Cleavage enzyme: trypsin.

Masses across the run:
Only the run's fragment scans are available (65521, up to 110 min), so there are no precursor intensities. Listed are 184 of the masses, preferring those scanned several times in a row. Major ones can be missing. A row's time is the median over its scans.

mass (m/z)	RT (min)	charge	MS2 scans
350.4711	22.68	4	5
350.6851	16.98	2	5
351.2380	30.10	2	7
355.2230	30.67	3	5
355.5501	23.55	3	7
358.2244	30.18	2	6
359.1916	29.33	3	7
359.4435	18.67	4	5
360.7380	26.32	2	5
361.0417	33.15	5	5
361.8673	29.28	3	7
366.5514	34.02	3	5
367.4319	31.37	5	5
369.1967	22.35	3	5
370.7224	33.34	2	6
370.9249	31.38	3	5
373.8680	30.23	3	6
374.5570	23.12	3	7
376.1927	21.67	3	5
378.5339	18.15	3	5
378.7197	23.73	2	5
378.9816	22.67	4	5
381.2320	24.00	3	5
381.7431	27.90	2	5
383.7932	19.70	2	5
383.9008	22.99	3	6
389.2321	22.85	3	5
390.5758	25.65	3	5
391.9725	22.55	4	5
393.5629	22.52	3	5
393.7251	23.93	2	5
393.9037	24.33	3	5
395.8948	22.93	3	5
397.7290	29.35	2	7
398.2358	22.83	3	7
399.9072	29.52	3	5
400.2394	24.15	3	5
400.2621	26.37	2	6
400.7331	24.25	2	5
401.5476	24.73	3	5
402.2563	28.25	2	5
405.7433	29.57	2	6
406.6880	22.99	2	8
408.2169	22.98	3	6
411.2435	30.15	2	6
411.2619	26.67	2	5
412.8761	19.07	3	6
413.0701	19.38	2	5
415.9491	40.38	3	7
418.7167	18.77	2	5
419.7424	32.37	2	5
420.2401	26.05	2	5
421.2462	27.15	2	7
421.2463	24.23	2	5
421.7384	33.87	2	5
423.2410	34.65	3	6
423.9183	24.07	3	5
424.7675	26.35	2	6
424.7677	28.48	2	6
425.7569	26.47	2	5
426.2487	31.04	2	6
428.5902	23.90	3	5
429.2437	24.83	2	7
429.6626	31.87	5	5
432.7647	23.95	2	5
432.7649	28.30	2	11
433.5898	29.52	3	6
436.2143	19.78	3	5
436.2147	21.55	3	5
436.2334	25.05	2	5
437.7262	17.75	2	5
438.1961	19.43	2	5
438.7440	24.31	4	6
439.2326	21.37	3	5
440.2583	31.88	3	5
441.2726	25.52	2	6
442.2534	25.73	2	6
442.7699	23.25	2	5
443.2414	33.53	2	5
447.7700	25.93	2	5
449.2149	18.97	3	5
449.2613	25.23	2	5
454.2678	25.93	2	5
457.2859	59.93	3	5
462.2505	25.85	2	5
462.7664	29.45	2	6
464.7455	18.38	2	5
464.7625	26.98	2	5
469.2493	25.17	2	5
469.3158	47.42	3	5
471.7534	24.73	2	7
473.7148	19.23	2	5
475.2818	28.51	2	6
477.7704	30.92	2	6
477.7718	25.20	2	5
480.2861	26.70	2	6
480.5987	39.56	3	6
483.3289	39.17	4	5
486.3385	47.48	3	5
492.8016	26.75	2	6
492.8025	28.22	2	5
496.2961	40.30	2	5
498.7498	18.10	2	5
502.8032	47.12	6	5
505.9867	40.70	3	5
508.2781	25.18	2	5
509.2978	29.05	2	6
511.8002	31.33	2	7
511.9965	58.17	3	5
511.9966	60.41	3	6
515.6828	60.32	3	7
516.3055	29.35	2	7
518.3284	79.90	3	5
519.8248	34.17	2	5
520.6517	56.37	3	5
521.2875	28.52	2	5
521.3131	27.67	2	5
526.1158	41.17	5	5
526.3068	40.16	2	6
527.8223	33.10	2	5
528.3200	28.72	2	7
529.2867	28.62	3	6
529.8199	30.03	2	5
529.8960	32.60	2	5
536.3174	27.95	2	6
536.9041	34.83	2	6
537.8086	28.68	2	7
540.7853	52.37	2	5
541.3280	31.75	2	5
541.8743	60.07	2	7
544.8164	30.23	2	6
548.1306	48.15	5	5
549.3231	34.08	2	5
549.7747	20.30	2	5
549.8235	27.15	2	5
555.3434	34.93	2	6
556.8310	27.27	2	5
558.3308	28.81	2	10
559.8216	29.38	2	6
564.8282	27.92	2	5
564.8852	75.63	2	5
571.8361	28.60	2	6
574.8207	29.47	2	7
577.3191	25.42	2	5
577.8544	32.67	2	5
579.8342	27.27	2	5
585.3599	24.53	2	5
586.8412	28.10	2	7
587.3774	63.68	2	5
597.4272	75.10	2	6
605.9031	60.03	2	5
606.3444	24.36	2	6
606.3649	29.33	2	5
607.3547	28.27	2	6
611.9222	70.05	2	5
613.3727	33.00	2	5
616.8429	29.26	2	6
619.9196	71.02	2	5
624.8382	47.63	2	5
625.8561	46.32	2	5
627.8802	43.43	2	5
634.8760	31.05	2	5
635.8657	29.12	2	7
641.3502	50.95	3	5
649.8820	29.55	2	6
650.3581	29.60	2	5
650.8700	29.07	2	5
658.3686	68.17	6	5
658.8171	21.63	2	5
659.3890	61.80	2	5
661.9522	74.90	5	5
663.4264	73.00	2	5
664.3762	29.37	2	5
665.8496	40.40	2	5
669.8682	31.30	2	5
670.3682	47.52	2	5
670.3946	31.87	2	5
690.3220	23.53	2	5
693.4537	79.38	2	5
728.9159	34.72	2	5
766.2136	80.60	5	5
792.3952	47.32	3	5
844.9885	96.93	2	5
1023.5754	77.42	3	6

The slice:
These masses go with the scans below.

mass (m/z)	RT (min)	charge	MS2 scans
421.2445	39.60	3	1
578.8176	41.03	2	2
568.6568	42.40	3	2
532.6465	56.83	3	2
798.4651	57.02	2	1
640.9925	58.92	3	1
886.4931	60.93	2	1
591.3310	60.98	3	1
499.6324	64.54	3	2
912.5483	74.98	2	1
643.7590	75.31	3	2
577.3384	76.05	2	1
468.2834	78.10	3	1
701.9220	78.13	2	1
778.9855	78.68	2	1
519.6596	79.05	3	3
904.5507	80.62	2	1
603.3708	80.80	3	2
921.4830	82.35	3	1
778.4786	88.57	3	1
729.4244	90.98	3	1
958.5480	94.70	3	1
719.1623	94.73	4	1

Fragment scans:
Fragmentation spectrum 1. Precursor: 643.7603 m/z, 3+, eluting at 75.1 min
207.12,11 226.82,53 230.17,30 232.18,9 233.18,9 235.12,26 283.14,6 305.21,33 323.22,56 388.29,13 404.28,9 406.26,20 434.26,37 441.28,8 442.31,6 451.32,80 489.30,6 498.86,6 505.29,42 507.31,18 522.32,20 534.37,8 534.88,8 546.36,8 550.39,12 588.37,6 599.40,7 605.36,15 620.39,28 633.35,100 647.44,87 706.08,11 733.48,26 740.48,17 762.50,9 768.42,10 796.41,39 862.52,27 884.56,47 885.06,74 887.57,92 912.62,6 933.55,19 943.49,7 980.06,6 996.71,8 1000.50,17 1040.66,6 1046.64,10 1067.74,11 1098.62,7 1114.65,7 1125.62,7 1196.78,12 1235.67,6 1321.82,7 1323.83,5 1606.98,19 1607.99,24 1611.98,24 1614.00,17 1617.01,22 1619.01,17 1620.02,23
Peak labels:
305.21  cleaved tag
406.26  b1
442.31  y2^2+
451.32  y1
489.30  b2-18
498.86  y3^2+
507.31  b2
534.37  y4^2+
534.88  y4^2+ isotope
620.39  b3
733.48  b4
762.50  y8^2+
862.52  b5
933.55  b6
996.71  y3
1046.64  b7
1067.74  y4
1196.78  y5
Best match: [+304.2071]-TTLIEALK[+304.2071]K[+304.2071], 90%

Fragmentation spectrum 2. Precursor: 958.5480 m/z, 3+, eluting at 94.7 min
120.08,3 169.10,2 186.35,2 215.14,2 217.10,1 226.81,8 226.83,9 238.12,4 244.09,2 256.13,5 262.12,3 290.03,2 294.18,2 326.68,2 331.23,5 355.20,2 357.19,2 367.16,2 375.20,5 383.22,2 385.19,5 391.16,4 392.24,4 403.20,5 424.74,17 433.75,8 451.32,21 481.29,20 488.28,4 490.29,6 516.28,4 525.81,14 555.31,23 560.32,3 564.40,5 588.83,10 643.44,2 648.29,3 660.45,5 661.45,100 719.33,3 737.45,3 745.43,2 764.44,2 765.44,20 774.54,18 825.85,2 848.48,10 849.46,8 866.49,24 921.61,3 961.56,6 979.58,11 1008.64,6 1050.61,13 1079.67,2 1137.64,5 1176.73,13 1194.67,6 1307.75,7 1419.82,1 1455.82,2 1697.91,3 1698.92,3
Peak labels:
120.08  F immonium
169.10  PA internal
215.14  IT internal
238.12  PAS-18 internal
244.09  NE internal
256.13  PAS internal
262.12  FN internal
331.23  y3^2+
375.20  LFN internal
391.16  FNE internal
392.24  b1
403.20  PASF internal
451.32  y1
516.28  PASFL internal
555.31  b2
564.40  y2
643.44  y3-18
661.45  y3
737.45  a4
765.44  b4
774.54  y4
848.48  b5-18
866.49  b5
921.61  y5
961.56  b6-18
979.58  b6
1008.64  y6
1050.61  b7
1079.67  y7
1137.64  b8
1176.73  y8
1194.67  b9
1307.75  b10
1419.82  y10
1697.91  b13
1698.92  b13 isotope
Best match: [+304.2071]-SYPITIASGLFNEPASFLPLK[+304.2071], 99%

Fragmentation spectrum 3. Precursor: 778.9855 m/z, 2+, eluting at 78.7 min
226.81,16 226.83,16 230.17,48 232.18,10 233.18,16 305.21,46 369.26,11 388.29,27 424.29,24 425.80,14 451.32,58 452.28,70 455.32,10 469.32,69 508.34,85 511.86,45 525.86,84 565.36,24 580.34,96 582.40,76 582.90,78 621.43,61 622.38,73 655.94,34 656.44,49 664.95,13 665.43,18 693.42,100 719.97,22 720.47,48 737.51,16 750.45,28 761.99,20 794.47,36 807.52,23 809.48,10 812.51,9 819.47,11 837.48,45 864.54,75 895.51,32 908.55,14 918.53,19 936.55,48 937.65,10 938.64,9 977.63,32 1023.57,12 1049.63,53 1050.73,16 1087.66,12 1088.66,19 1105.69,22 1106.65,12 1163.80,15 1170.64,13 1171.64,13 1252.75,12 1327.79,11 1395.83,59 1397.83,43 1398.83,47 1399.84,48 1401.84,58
Peak labels:
305.21  cleaved tag
424.29  a1
451.32  y1
452.28  b1
508.34  y2
580.34  b2
621.43  y3
665.43  a3
693.42  b3
750.45  b4
807.52  y5
809.48  a5
819.47  b5-18
837.48  b5
864.54  y6
908.55  a6
918.53  b6-18
936.55  b6
977.63  y7
1049.63  b7
1105.69  y8
1106.65  b8
Best match: [+304.2071]-FQIGSVIGK[+304.2071], 99%
Likely also present: [+304.2071]-K[+304.2071]LSIIFQTTAGNK[+304.2071] (3+), giving y2 565.36, y3 622.38, y5 794.47, y6 895.51, y7 1023.57, b5 1163.80, y8 1170.64

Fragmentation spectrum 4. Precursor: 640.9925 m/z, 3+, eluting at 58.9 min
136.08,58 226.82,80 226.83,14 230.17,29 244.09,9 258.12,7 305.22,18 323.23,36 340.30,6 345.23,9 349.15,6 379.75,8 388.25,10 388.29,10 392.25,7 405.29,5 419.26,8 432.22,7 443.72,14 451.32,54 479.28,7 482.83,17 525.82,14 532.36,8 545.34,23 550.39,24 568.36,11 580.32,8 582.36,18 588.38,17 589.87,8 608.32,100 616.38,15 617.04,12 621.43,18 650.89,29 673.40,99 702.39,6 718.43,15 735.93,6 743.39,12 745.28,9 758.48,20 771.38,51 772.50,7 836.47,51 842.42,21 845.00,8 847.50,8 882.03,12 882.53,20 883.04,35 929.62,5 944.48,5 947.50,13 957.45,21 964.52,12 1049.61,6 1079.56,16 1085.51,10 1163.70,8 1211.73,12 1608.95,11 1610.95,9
Peak labels:
136.08  Y immonium
244.09  DQ internal
305.22  cleaved tag
345.23  y3
392.25  b1
479.28  b2
545.34  y5
580.32  a3
608.32  b3
616.38  y6
673.40  y7
743.39  a4
771.38  b4
836.47  y8
842.42  b5
947.50  y9-17
957.45  b6
964.52  y9
1079.56  y10
1085.51  b7
Best match: [+304.2071]-SSEYADQYGASIGIR, 99%

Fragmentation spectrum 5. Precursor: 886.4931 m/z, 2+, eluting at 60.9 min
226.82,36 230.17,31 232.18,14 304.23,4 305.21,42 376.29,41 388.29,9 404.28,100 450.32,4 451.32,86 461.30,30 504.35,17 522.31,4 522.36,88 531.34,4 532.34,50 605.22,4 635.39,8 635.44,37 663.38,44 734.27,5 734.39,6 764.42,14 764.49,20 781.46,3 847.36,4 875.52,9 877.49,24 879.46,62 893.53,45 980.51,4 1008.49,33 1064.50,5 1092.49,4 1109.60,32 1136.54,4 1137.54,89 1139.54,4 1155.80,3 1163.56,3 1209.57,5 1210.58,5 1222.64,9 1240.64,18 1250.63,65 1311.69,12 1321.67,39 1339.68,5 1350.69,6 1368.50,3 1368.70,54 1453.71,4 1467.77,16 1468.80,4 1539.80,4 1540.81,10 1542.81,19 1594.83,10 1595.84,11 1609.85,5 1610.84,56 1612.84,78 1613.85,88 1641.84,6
Peak labels:
305.21  cleaved tag
376.29  a1
404.28  b1
451.32  y1
461.30  b2
504.35  a3
522.36  y2
532.34  b3
635.39  a4
635.44  y3
663.38  b4
764.42  b5
764.49  y4
875.52  y5-18
877.49  precursor-18^2+
879.46  b6
893.53  y5
980.51  a7
1008.49  b7
1109.60  y7
1137.54  b8
1222.64  y8-18
1240.64  y8
1250.63  b9
1311.69  y9
1321.67  b10
1350.69  y10-18
1368.70  y10
Best match: [+304.2071]-VGAMTDEEIAK[+304.2071], 99%

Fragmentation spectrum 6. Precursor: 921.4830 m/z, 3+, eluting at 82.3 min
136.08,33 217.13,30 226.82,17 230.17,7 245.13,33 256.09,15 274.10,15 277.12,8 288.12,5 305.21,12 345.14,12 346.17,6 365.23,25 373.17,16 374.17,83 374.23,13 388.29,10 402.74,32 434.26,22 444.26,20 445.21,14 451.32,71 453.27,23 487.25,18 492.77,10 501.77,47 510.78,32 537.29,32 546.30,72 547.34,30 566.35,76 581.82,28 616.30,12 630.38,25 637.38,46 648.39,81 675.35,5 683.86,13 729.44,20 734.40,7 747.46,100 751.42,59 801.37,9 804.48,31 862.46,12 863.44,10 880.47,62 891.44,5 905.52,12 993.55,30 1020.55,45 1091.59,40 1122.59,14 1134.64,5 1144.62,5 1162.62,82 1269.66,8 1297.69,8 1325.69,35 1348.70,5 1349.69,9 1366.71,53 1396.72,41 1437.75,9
Peak labels:
136.08  Y immonium
217.13  PF-28 internal
245.13  PF internal
256.09  GTD-18 internal
274.10  GTD internal
277.12  FE internal
288.12  TDA internal
305.21  cleaved tag
345.14  GTDA internal
373.17  VGTD internal
374.17  PFE internal
434.26  b1
445.21  APFE internal
451.32  y1
487.25  PFEI internal
547.34  b2
566.35  y2
616.30  PFEIE internal
630.38  b3-18
637.38  y3
648.39  b3
675.35  y9-17^2+
683.86  y9^2+
729.44  b4-18
734.40  y4-17
747.46  b4
751.42  y4
804.48  b5
862.46  y5-18
863.44  y5-17
880.47  y5
905.52  b6
993.55  y6
1020.55  b7
1091.59  b8
1122.59  y7
1144.62  b9-18
1162.62  b9
1269.66  y8
1297.69  a10
1325.69  b10
1348.70  y9-18
1349.69  y9-17
1366.71  y9
1396.72  b11
1437.75  y10
Best match: [+304.2071]-ELTVGTDAAYAPFEIENADK[+304.2071], 99%

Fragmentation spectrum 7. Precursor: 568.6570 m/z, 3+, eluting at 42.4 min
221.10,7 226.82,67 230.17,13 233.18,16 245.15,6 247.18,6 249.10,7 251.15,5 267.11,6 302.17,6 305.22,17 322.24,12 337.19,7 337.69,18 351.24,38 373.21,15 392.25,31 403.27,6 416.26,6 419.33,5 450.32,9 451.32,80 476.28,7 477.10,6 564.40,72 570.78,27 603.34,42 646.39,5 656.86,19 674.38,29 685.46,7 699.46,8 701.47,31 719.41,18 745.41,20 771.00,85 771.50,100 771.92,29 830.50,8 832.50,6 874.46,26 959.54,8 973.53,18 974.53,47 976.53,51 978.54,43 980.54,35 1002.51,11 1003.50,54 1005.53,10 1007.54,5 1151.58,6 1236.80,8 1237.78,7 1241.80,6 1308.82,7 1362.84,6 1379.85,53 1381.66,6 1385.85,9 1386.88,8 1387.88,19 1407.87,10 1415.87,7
Peak labels:
305.22  cleaved tag
351.24  y3^2+
392.25  b1
451.32  y1
564.40  y2
570.78  b8^2+
603.34  b3
646.39  a4
656.86  y9^2+
674.38  b4
701.47  y3
830.50  y4
874.46  b6
959.54  y5
1003.50  b7
Best match: [+304.2071]-SPNAAEEHLK[+304.2071], 99%

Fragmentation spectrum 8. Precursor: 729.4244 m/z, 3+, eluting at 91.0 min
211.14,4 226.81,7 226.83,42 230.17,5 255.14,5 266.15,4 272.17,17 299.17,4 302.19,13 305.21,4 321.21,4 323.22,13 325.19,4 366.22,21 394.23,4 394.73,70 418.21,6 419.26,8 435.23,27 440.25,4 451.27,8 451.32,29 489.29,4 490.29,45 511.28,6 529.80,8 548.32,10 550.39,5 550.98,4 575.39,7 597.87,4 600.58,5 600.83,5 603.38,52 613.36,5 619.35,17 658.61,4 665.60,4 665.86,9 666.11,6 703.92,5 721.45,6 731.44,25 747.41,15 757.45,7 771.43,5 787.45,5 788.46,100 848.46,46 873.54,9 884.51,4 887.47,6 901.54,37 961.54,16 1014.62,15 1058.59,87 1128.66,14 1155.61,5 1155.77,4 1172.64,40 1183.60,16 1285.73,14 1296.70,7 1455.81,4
Peak labels:
211.14  PI internal
255.14  y2-17
266.15  y4-17^2+
272.17  y2
299.17  LQG internal
305.21  cleaved tag
325.19  LNP internal
418.21  y3-17
419.26  b1
435.23  y3
440.25  PITQ internal
490.29  b2
511.28  PITQA internal
529.80  y9^2+
548.32  y4
575.39  a3
603.38  b3
619.35  y5
731.44  b4
747.41  y6
771.43  b5-17
788.46  b5
848.46  y7
873.54  a6
884.51  y16^2+
901.54  b6
961.54  y8
1014.62  b7
1058.59  y9
1128.66  b8
1155.61  y10-17
1172.64  y10
1285.73  y11
1455.81  y13
Best match: [+304.2071]-NALQGLLNPITQAIYPR, 99%

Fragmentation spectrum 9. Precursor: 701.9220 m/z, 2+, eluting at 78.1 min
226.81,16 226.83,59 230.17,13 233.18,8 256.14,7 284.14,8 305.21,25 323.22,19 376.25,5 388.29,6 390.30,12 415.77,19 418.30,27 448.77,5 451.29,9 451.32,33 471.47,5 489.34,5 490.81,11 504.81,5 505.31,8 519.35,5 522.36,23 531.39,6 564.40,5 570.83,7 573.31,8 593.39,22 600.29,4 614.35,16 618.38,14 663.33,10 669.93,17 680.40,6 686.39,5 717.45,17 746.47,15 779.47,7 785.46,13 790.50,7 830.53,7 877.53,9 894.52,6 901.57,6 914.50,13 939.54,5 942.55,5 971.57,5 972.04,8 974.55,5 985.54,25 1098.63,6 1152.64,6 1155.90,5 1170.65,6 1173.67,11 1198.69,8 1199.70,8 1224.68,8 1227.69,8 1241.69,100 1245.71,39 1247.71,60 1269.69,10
Peak labels:
305.21  cleaved tag
390.30  a1
418.30  b1
489.34  b2
573.31  y6
618.38  b3
686.39  y7
717.45  b4
785.46  y8
830.53  b5
901.57  b6
914.50  y9
985.54  y10
Best match: [+304.2071]-LAEVLAAANAR, 99%

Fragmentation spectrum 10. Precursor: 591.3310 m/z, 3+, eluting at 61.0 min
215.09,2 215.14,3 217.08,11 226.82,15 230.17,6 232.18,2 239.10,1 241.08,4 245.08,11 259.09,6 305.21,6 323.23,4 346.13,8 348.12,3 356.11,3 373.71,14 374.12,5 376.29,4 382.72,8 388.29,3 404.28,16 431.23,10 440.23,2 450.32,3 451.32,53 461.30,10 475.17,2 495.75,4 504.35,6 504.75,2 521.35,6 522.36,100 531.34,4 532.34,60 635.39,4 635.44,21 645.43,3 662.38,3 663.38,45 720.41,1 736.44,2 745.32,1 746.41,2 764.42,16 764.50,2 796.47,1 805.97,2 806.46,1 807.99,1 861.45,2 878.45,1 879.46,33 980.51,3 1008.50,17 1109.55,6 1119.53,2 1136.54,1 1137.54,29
The same neutral mass as scan 5, in a different charge state and at about the same time. Recurring here: scan 5's b4, b5, b6, b7, b8, y1, y2 and y3.
Peak labels:
217.08  TD internal
241.08  EE-18 internal
245.08  DE internal
259.09  EE internal
305.21  cleaved tag
346.13  TDE internal
348.12  MTD internal
356.11  DEE-18 internal
374.12  DEE internal
376.29  a1
404.28  b1
451.32  y1
461.30  b2
475.17  TDEE internal
504.35  a3
522.36  y2
532.34  b3
635.39  a4
635.44  y3
663.38  b4
736.44  a5
764.42  b5
861.45  b6-18
879.46  b6
980.51  a7
1008.50  b7
1109.55  a8
1119.53  b8-18
1137.54  b8
Best match: [+304.2071]-VGAMTDEEIAK[+304.2071], 99%

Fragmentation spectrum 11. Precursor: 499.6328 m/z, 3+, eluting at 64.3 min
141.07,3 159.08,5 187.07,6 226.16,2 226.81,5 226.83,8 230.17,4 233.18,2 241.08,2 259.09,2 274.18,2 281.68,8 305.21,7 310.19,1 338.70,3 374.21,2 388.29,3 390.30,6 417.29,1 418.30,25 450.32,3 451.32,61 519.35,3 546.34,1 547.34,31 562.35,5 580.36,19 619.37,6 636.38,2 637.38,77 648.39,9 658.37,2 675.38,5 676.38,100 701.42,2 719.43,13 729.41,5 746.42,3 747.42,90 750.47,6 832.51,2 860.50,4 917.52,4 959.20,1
Peak labels:
159.08  GE-28 internal
187.07  GE internal
226.16  y1^2+
241.08  EE-18 internal
259.09  EE internal
281.68  y2-18^2+
305.21  cleaved tag
310.19  y3-18^2+
390.30  a1
418.30  b1
451.32  y1
519.35  a2
547.34  b2
562.35  y2-18
580.36  y2
619.37  y3-18
637.38  y3
648.39  a3
658.37  b3-18
676.38  b3
719.43  a4
729.41  b4-18
747.42  b4
750.47  y4
832.51  a5
860.50  b5
917.52  b6
Best match: [+304.2071]-IEEALGEK[+304.2071], 99%

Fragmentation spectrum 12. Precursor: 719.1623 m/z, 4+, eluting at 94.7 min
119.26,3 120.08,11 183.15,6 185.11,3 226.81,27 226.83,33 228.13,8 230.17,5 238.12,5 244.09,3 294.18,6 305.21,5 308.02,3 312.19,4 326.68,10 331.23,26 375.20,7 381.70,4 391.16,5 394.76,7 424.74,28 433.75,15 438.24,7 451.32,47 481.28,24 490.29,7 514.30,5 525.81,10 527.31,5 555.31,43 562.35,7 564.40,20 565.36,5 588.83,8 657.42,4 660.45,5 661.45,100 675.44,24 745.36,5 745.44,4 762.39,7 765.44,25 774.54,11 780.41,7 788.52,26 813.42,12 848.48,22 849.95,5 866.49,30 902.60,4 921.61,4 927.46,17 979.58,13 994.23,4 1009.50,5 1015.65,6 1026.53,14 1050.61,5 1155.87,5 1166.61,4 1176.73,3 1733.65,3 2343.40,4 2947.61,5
Same neutral mass as scan 2, at another charge and at about the same time. Recurring here: that scan's b7, y1, y2, y3, y3^2+, y4, y5 and y8.
Peak labels:
120.08  F immonium
244.09  NE internal
294.18  PIT-18 internal
305.21  cleaved tag
312.19  PIT internal
331.23  y3^2+
375.20  LFN internal
391.16  FNE internal
451.32  y1
527.31  a2
555.31  b2
564.40  y2
661.45  y3
765.44  b4
774.54  y4
848.48  b5-18
866.49  b5
921.61  y5
979.58  b6
1050.61  b7
1176.73  y8
Best match: [+304.2071]-SYPITIASGLFNEPASFLPLK[+304.2071], 99%
Likely also present: [+304.2071]-VASLIINIVNGGANPELR (3+), giving y4 514.30, b3 562.35, b4 675.44, b5 788.52, y8 813.42, y9 927.46, b7 1015.65, y10 1026.53

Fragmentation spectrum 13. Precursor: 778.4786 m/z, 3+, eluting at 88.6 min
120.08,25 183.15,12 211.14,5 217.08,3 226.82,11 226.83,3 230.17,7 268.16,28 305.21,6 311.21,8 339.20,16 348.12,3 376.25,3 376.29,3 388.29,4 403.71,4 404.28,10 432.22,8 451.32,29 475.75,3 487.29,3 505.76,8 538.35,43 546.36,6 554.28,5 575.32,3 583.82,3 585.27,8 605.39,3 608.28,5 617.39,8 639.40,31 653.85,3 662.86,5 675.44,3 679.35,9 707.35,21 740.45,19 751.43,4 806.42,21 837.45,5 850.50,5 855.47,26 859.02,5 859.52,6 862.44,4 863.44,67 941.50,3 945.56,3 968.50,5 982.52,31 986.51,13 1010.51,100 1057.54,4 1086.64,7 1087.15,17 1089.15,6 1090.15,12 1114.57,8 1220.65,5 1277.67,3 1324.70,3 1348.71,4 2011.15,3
Peak labels:
305.21  cleaved tag
376.25  b1
546.36  b3
617.39  b4
859.02  y13^2+
859.52  y13^2+ isotope
945.56  y9
Best match: [+304.2071]-AGIAPIK[+304.2071]ETLAAAIVMR, 90%

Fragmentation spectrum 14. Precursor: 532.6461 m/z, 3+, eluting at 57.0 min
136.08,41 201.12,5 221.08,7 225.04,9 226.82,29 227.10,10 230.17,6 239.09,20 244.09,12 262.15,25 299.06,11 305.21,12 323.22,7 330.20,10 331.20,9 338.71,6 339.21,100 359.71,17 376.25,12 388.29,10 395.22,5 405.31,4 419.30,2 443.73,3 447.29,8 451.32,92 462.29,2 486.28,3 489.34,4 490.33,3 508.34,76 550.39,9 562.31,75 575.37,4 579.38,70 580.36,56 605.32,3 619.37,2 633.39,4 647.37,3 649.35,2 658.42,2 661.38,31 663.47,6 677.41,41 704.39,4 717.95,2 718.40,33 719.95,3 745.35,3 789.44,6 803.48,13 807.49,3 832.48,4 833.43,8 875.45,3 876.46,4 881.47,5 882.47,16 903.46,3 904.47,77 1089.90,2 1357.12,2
Peak labels:
244.09  GAD internal
305.21  cleaved tag
376.25  b1
419.30  a2
447.29  b2
451.32  y1
490.33  y2-18
508.34  y2
562.31  b3
579.38  y3
633.39  a4
661.38  b4
718.40  b5
789.44  b6
807.49  y5
904.47  b7
Best match: [+304.2071]-AADVGADIAGK[+304.2071], 99%

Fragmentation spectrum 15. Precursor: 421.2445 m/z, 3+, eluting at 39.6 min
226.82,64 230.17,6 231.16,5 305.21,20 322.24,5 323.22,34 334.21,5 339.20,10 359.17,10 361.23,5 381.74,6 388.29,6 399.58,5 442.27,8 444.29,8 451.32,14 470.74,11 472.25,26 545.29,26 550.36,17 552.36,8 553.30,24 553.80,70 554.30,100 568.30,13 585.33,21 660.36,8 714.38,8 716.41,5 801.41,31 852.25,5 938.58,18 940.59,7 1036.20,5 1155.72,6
Peak labels: nothing assigned
Best match: no reliable match

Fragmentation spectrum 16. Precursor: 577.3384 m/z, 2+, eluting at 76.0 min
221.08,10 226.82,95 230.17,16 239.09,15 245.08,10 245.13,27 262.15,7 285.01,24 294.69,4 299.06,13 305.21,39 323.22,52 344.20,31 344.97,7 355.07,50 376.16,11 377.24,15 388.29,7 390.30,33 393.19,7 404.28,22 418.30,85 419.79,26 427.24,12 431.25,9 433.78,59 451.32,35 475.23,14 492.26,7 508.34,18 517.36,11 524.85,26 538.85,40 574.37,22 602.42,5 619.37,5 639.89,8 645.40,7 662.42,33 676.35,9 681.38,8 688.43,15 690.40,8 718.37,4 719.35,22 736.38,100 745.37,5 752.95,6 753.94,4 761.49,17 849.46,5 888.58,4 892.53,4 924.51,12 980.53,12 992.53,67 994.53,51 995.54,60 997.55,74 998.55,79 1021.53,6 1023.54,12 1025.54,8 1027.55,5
Peak labels:
245.13  y2-17
262.15  y2
305.21  cleaved tag
344.20  PFV internal
376.16  y3-17
390.30  a1
393.19  y3
418.30  b1
475.23  y4-17
492.26  y4
662.42  b3
718.37  y6-18
719.35  y6-17
736.38  y6
761.49  b4
892.53  b5
Best match: [+304.2071]-IPFVMSR, 55%

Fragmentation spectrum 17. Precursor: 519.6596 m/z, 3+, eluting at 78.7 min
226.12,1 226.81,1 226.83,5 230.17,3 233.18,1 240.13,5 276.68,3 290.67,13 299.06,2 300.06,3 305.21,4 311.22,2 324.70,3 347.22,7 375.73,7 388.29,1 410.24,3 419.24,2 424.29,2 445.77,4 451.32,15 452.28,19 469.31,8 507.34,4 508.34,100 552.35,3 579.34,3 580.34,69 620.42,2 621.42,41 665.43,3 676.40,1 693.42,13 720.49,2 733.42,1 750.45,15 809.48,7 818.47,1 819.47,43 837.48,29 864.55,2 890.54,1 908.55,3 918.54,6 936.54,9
Same neutral mass as scan 3, at another charge and at about the same time. Shared peaks include that scan's b3, b4, b5, b6, y1, y2, y3 and y6.
Peak labels:
305.21  cleaved tag
311.22  y3^2+
424.29  a1
451.32  y1
452.28  b1
508.34  y2
552.35  a2
580.34  b2
621.42  y3
665.43  a3
676.40  b3-17
693.42  b3
720.49  y4
733.42  b4-17
750.45  b4
809.48  a5
819.47  b5-18
837.48  b5
864.55  y6
908.55  a6
918.54  b6-18
936.54  b6
Best match: [+304.2071]-FQIGSVIGK[+304.2071], 99%

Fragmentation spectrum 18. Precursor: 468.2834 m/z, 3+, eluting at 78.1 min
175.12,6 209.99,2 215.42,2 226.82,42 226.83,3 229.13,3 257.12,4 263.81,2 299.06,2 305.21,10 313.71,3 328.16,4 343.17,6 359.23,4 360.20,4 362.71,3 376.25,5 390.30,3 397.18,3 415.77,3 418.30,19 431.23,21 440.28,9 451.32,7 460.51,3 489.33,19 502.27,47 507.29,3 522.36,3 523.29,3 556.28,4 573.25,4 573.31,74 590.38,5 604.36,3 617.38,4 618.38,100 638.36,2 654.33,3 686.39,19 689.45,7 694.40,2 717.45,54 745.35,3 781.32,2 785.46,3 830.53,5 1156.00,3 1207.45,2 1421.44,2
Same neutral mass as scan 9, in a different charge state and at about the same time. The peaks in common include scan 9's b1, b2, b3, b4, b5, y6, y7 and y8.
Peak labels:
175.12  y1
229.13  y2-17
257.12  AAN internal
305.21  cleaved tag
328.16  AAAN internal
343.17  y3-17
360.20  y3
390.30  a1
418.30  b1
431.23  y4
489.33  b2
502.27  y5
556.28  y6-17
573.31  y6
590.38  a3
618.38  b3
686.39  y7
689.45  a4
717.45  b4
785.46  y8
830.53  b5
Best match: [+304.2071]-LAEVLAAANAR, 99%

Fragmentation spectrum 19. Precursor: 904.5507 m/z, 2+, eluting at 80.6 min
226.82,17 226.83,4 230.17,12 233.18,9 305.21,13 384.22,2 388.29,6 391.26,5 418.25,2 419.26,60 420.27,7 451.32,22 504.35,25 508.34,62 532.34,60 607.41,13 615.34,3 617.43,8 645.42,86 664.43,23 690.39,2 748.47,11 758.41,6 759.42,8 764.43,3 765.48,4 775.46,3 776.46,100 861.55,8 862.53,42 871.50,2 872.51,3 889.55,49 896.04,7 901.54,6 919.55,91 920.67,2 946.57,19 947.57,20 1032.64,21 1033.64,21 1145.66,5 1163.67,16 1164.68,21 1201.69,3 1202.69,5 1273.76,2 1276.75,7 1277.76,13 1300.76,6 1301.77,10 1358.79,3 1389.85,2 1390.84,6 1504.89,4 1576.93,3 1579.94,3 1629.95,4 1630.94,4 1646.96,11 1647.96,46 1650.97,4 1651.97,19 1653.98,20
Peak labels:
305.21  cleaved tag
391.26  a1
419.26  b1
451.32  y1
504.35  a2
508.34  y2
532.34  b2
607.41  y3
617.43  a3
645.42  b3
664.43  y4
748.47  a4
765.48  y5
776.46  b4
861.55  a5
862.53  y6
889.55  b5
896.04  precursor-17^2+
901.54  y7-18
919.55  y7
946.57  b6
947.57  b6 isotope
1032.64  y8
1033.64  y8 isotope
1145.66  y9-18
1163.67  y9
1164.68  y9 isotope
1201.69  b9
1276.75  y10
1300.76  b10
1389.85  y11
Best match: [+304.2071]-NILMIGPTGVGK[+304.2071], 99%

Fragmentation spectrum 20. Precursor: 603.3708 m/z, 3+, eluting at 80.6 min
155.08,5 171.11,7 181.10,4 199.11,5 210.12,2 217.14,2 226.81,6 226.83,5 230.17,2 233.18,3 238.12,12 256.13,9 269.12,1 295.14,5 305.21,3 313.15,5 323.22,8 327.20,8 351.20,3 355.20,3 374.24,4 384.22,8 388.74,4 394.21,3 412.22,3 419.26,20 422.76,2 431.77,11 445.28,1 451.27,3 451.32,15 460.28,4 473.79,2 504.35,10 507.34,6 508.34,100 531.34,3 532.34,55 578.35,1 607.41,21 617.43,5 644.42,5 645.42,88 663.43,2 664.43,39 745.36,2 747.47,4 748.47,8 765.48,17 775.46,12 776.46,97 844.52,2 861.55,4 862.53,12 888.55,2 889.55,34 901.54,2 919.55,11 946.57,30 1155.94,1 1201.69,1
The same neutral mass as scan 19, in a different charge state and at about the same time. The peaks in common include scan 19's b9, y1, y2, y3, y4, y5, y6 and y7.
Peak labels:
155.08  GP internal
171.11  IG internal
181.10  PT-18 internal
199.11  PT internal
238.12  GPT-18 internal
256.13  GPT internal
305.21  cleaved tag
313.15  GPTG internal
355.20  PTGV internal
374.24  y5-18^2+
412.22  PTGVG internal
419.26  b1
422.76  y6-18^2+
431.77  y6^2+
451.27  y7-18^2+
451.32  y1
460.28  y7^2+
504.35  a2
508.34  y2
532.34  b2
607.41  y3
617.43  a3
645.42  b3
664.43  y4
747.47  y5-18
748.47  a4
765.48  y5
776.46  b4
844.52  y6-18
861.55  a5
862.53  y6
889.55  b5
901.54  y7-18
919.55  y7
946.57  b6
1201.69  b9
Best match: [+304.2071]-NILMIGPTGVGK[+304.2071], 99%

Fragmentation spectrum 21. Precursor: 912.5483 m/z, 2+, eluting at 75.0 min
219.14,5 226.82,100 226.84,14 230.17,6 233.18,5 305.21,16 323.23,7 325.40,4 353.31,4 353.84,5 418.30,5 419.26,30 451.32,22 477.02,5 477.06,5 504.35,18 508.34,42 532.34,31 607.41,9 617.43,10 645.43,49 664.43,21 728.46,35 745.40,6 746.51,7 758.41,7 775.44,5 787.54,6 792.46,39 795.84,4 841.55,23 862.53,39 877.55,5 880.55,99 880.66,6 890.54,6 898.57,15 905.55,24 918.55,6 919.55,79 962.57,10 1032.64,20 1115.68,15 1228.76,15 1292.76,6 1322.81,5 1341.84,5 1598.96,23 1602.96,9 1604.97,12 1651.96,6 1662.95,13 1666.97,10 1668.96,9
Against scan 20, the neutral mass is about 15.99 Da heavier. Shared peaks include that scan's b2, b3, y1, y2, y3, y4, y6 and y7. Shifted by that mass: that scan's b4 to 792.46, b5 to 905.55, b6 to 962.57.
Peak labels:
305.21  cleaved tag
419.26  b1
451.32  y1
504.35  a2
508.34  y2
532.34  b2
607.41  y3
617.43  a3
645.43  b3
664.43  y4
728.46  b4-64
775.44  b4-17
792.46  b4
841.55  b5-64
862.53  y6
877.55  a5
880.55  precursor-64^2+
898.57  b6-64
905.55  b5
919.55  y7
962.57  b6
1032.64  y8
1115.68  y9-64
1228.76  y10-64
1292.76  y10
1341.84  y11-64
Best match: [+304.2071]-NILM[+15.9949]IGPTGVGK[+304.2071], 99%

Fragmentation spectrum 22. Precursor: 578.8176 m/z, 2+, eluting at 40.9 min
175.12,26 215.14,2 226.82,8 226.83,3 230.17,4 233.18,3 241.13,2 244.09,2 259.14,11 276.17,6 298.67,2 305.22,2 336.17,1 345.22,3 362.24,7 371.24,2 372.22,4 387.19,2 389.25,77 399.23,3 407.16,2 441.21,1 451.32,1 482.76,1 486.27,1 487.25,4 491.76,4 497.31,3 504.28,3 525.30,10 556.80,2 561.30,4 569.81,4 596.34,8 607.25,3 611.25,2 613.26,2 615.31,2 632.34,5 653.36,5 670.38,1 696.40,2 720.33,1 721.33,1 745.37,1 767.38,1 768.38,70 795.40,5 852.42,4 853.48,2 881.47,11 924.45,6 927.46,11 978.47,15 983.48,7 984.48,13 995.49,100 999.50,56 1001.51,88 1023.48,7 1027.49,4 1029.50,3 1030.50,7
Peak labels:
175.12  y1
215.14  IT internal
244.09  AGD internal
259.14  y2-17
276.17  y2
305.22  cleaved tag
362.24  b1
371.24  y3-18
372.22  y3-17
387.19  GDIT internal
389.25  y3
407.16  YAGD internal
486.27  y4-18
487.25  y4-17
497.31  a2
504.28  y4
525.30  b2
561.30  y5
569.81  precursor-18^2+
596.34  b3
615.31  y6-17
632.34  y6
653.36  b4
768.38  b5
795.40  y7
853.48  a6
881.47  b6
Best match: [+304.2071]-GYAGDITR, 99%

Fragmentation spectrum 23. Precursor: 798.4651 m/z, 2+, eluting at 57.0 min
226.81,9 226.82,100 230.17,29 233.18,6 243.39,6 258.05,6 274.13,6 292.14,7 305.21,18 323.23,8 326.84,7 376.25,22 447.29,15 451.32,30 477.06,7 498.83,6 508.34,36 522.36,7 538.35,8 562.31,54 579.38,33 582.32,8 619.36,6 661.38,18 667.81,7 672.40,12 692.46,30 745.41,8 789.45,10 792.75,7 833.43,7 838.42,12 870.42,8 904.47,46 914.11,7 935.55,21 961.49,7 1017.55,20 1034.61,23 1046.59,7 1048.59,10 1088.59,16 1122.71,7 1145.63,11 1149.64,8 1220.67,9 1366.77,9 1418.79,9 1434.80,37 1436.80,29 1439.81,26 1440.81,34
Same neutral mass as scan 14, in a different charge state and at about the same time. The peaks in common include that scan's b1, b2, b3, b4, b7, y1, y2 and y3.
Peak labels:
305.21  cleaved tag
376.25  b1
447.29  b2
451.32  y1
508.34  y2
562.31  b3
579.38  y3
661.38  b4
692.46  y4
904.47  b7
935.55  y7
1017.55  b8
1034.61  y8
1088.59  b9
1149.64  y9
1220.67  y10
Best match: [+304.2071]-AADVGADIAGK[+304.2071], 99%

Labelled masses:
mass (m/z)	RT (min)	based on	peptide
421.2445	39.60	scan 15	not assigned
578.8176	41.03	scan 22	[+304.2071]-GYAGDITR
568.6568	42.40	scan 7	[+304.2071]-SPNAAEEHLK[+304.2071]
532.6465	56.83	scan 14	[+304.2071]-AADVGADIAGK[+304.2071]
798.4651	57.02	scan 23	[+304.2071]-AADVGADIAGK[+304.2071]
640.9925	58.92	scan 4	[+304.2071]-SSEYADQYGASIGIR
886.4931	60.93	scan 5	[+304.2071]-VGAMTDEEIAK[+304.2071]
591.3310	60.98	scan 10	[+304.2071]-VGAMTDEEIAK[+304.2071]
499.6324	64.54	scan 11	[+304.2071]-IEEALGEK[+304.2071]
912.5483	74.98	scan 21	[+304.2071]-NILM[+15.9949]IGPTGVGK[+304.2071]
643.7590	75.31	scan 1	[+304.2071]-TTLIEALK[+304.2071]K[+304.2071]
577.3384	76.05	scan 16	[+304.2071]-IPFVMSR (uncertain)
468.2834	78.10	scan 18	[+304.2071]-LAEVLAAANAR
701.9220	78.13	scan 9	[+304.2071]-LAEVLAAANAR
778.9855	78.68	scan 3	[+304.2071]-FQIGSVIGK[+304.2071]
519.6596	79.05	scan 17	[+304.2071]-FQIGSVIGK[+304.2071]
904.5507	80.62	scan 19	[+304.2071]-NILMIGPTGVGK[+304.2071]
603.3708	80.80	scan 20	[+304.2071]-NILMIGPTGVGK[+304.2071]
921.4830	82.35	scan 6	[+304.2071]-ELTVGTDAAYAPFEIENADK[+304.2071]
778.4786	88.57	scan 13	[+304.2071]-AGIAPIK[+304.2071]ETLAAAIVMR
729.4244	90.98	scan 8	[+304.2071]-NALQGLLNPITQAIYPR
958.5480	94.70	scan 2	[+304.2071]-SYPITIASGLFNEPASFLPLK[+304.2071]
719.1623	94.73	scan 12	[+304.2071]-SYPITIASGLFNEPASFLPLK[+304.2071]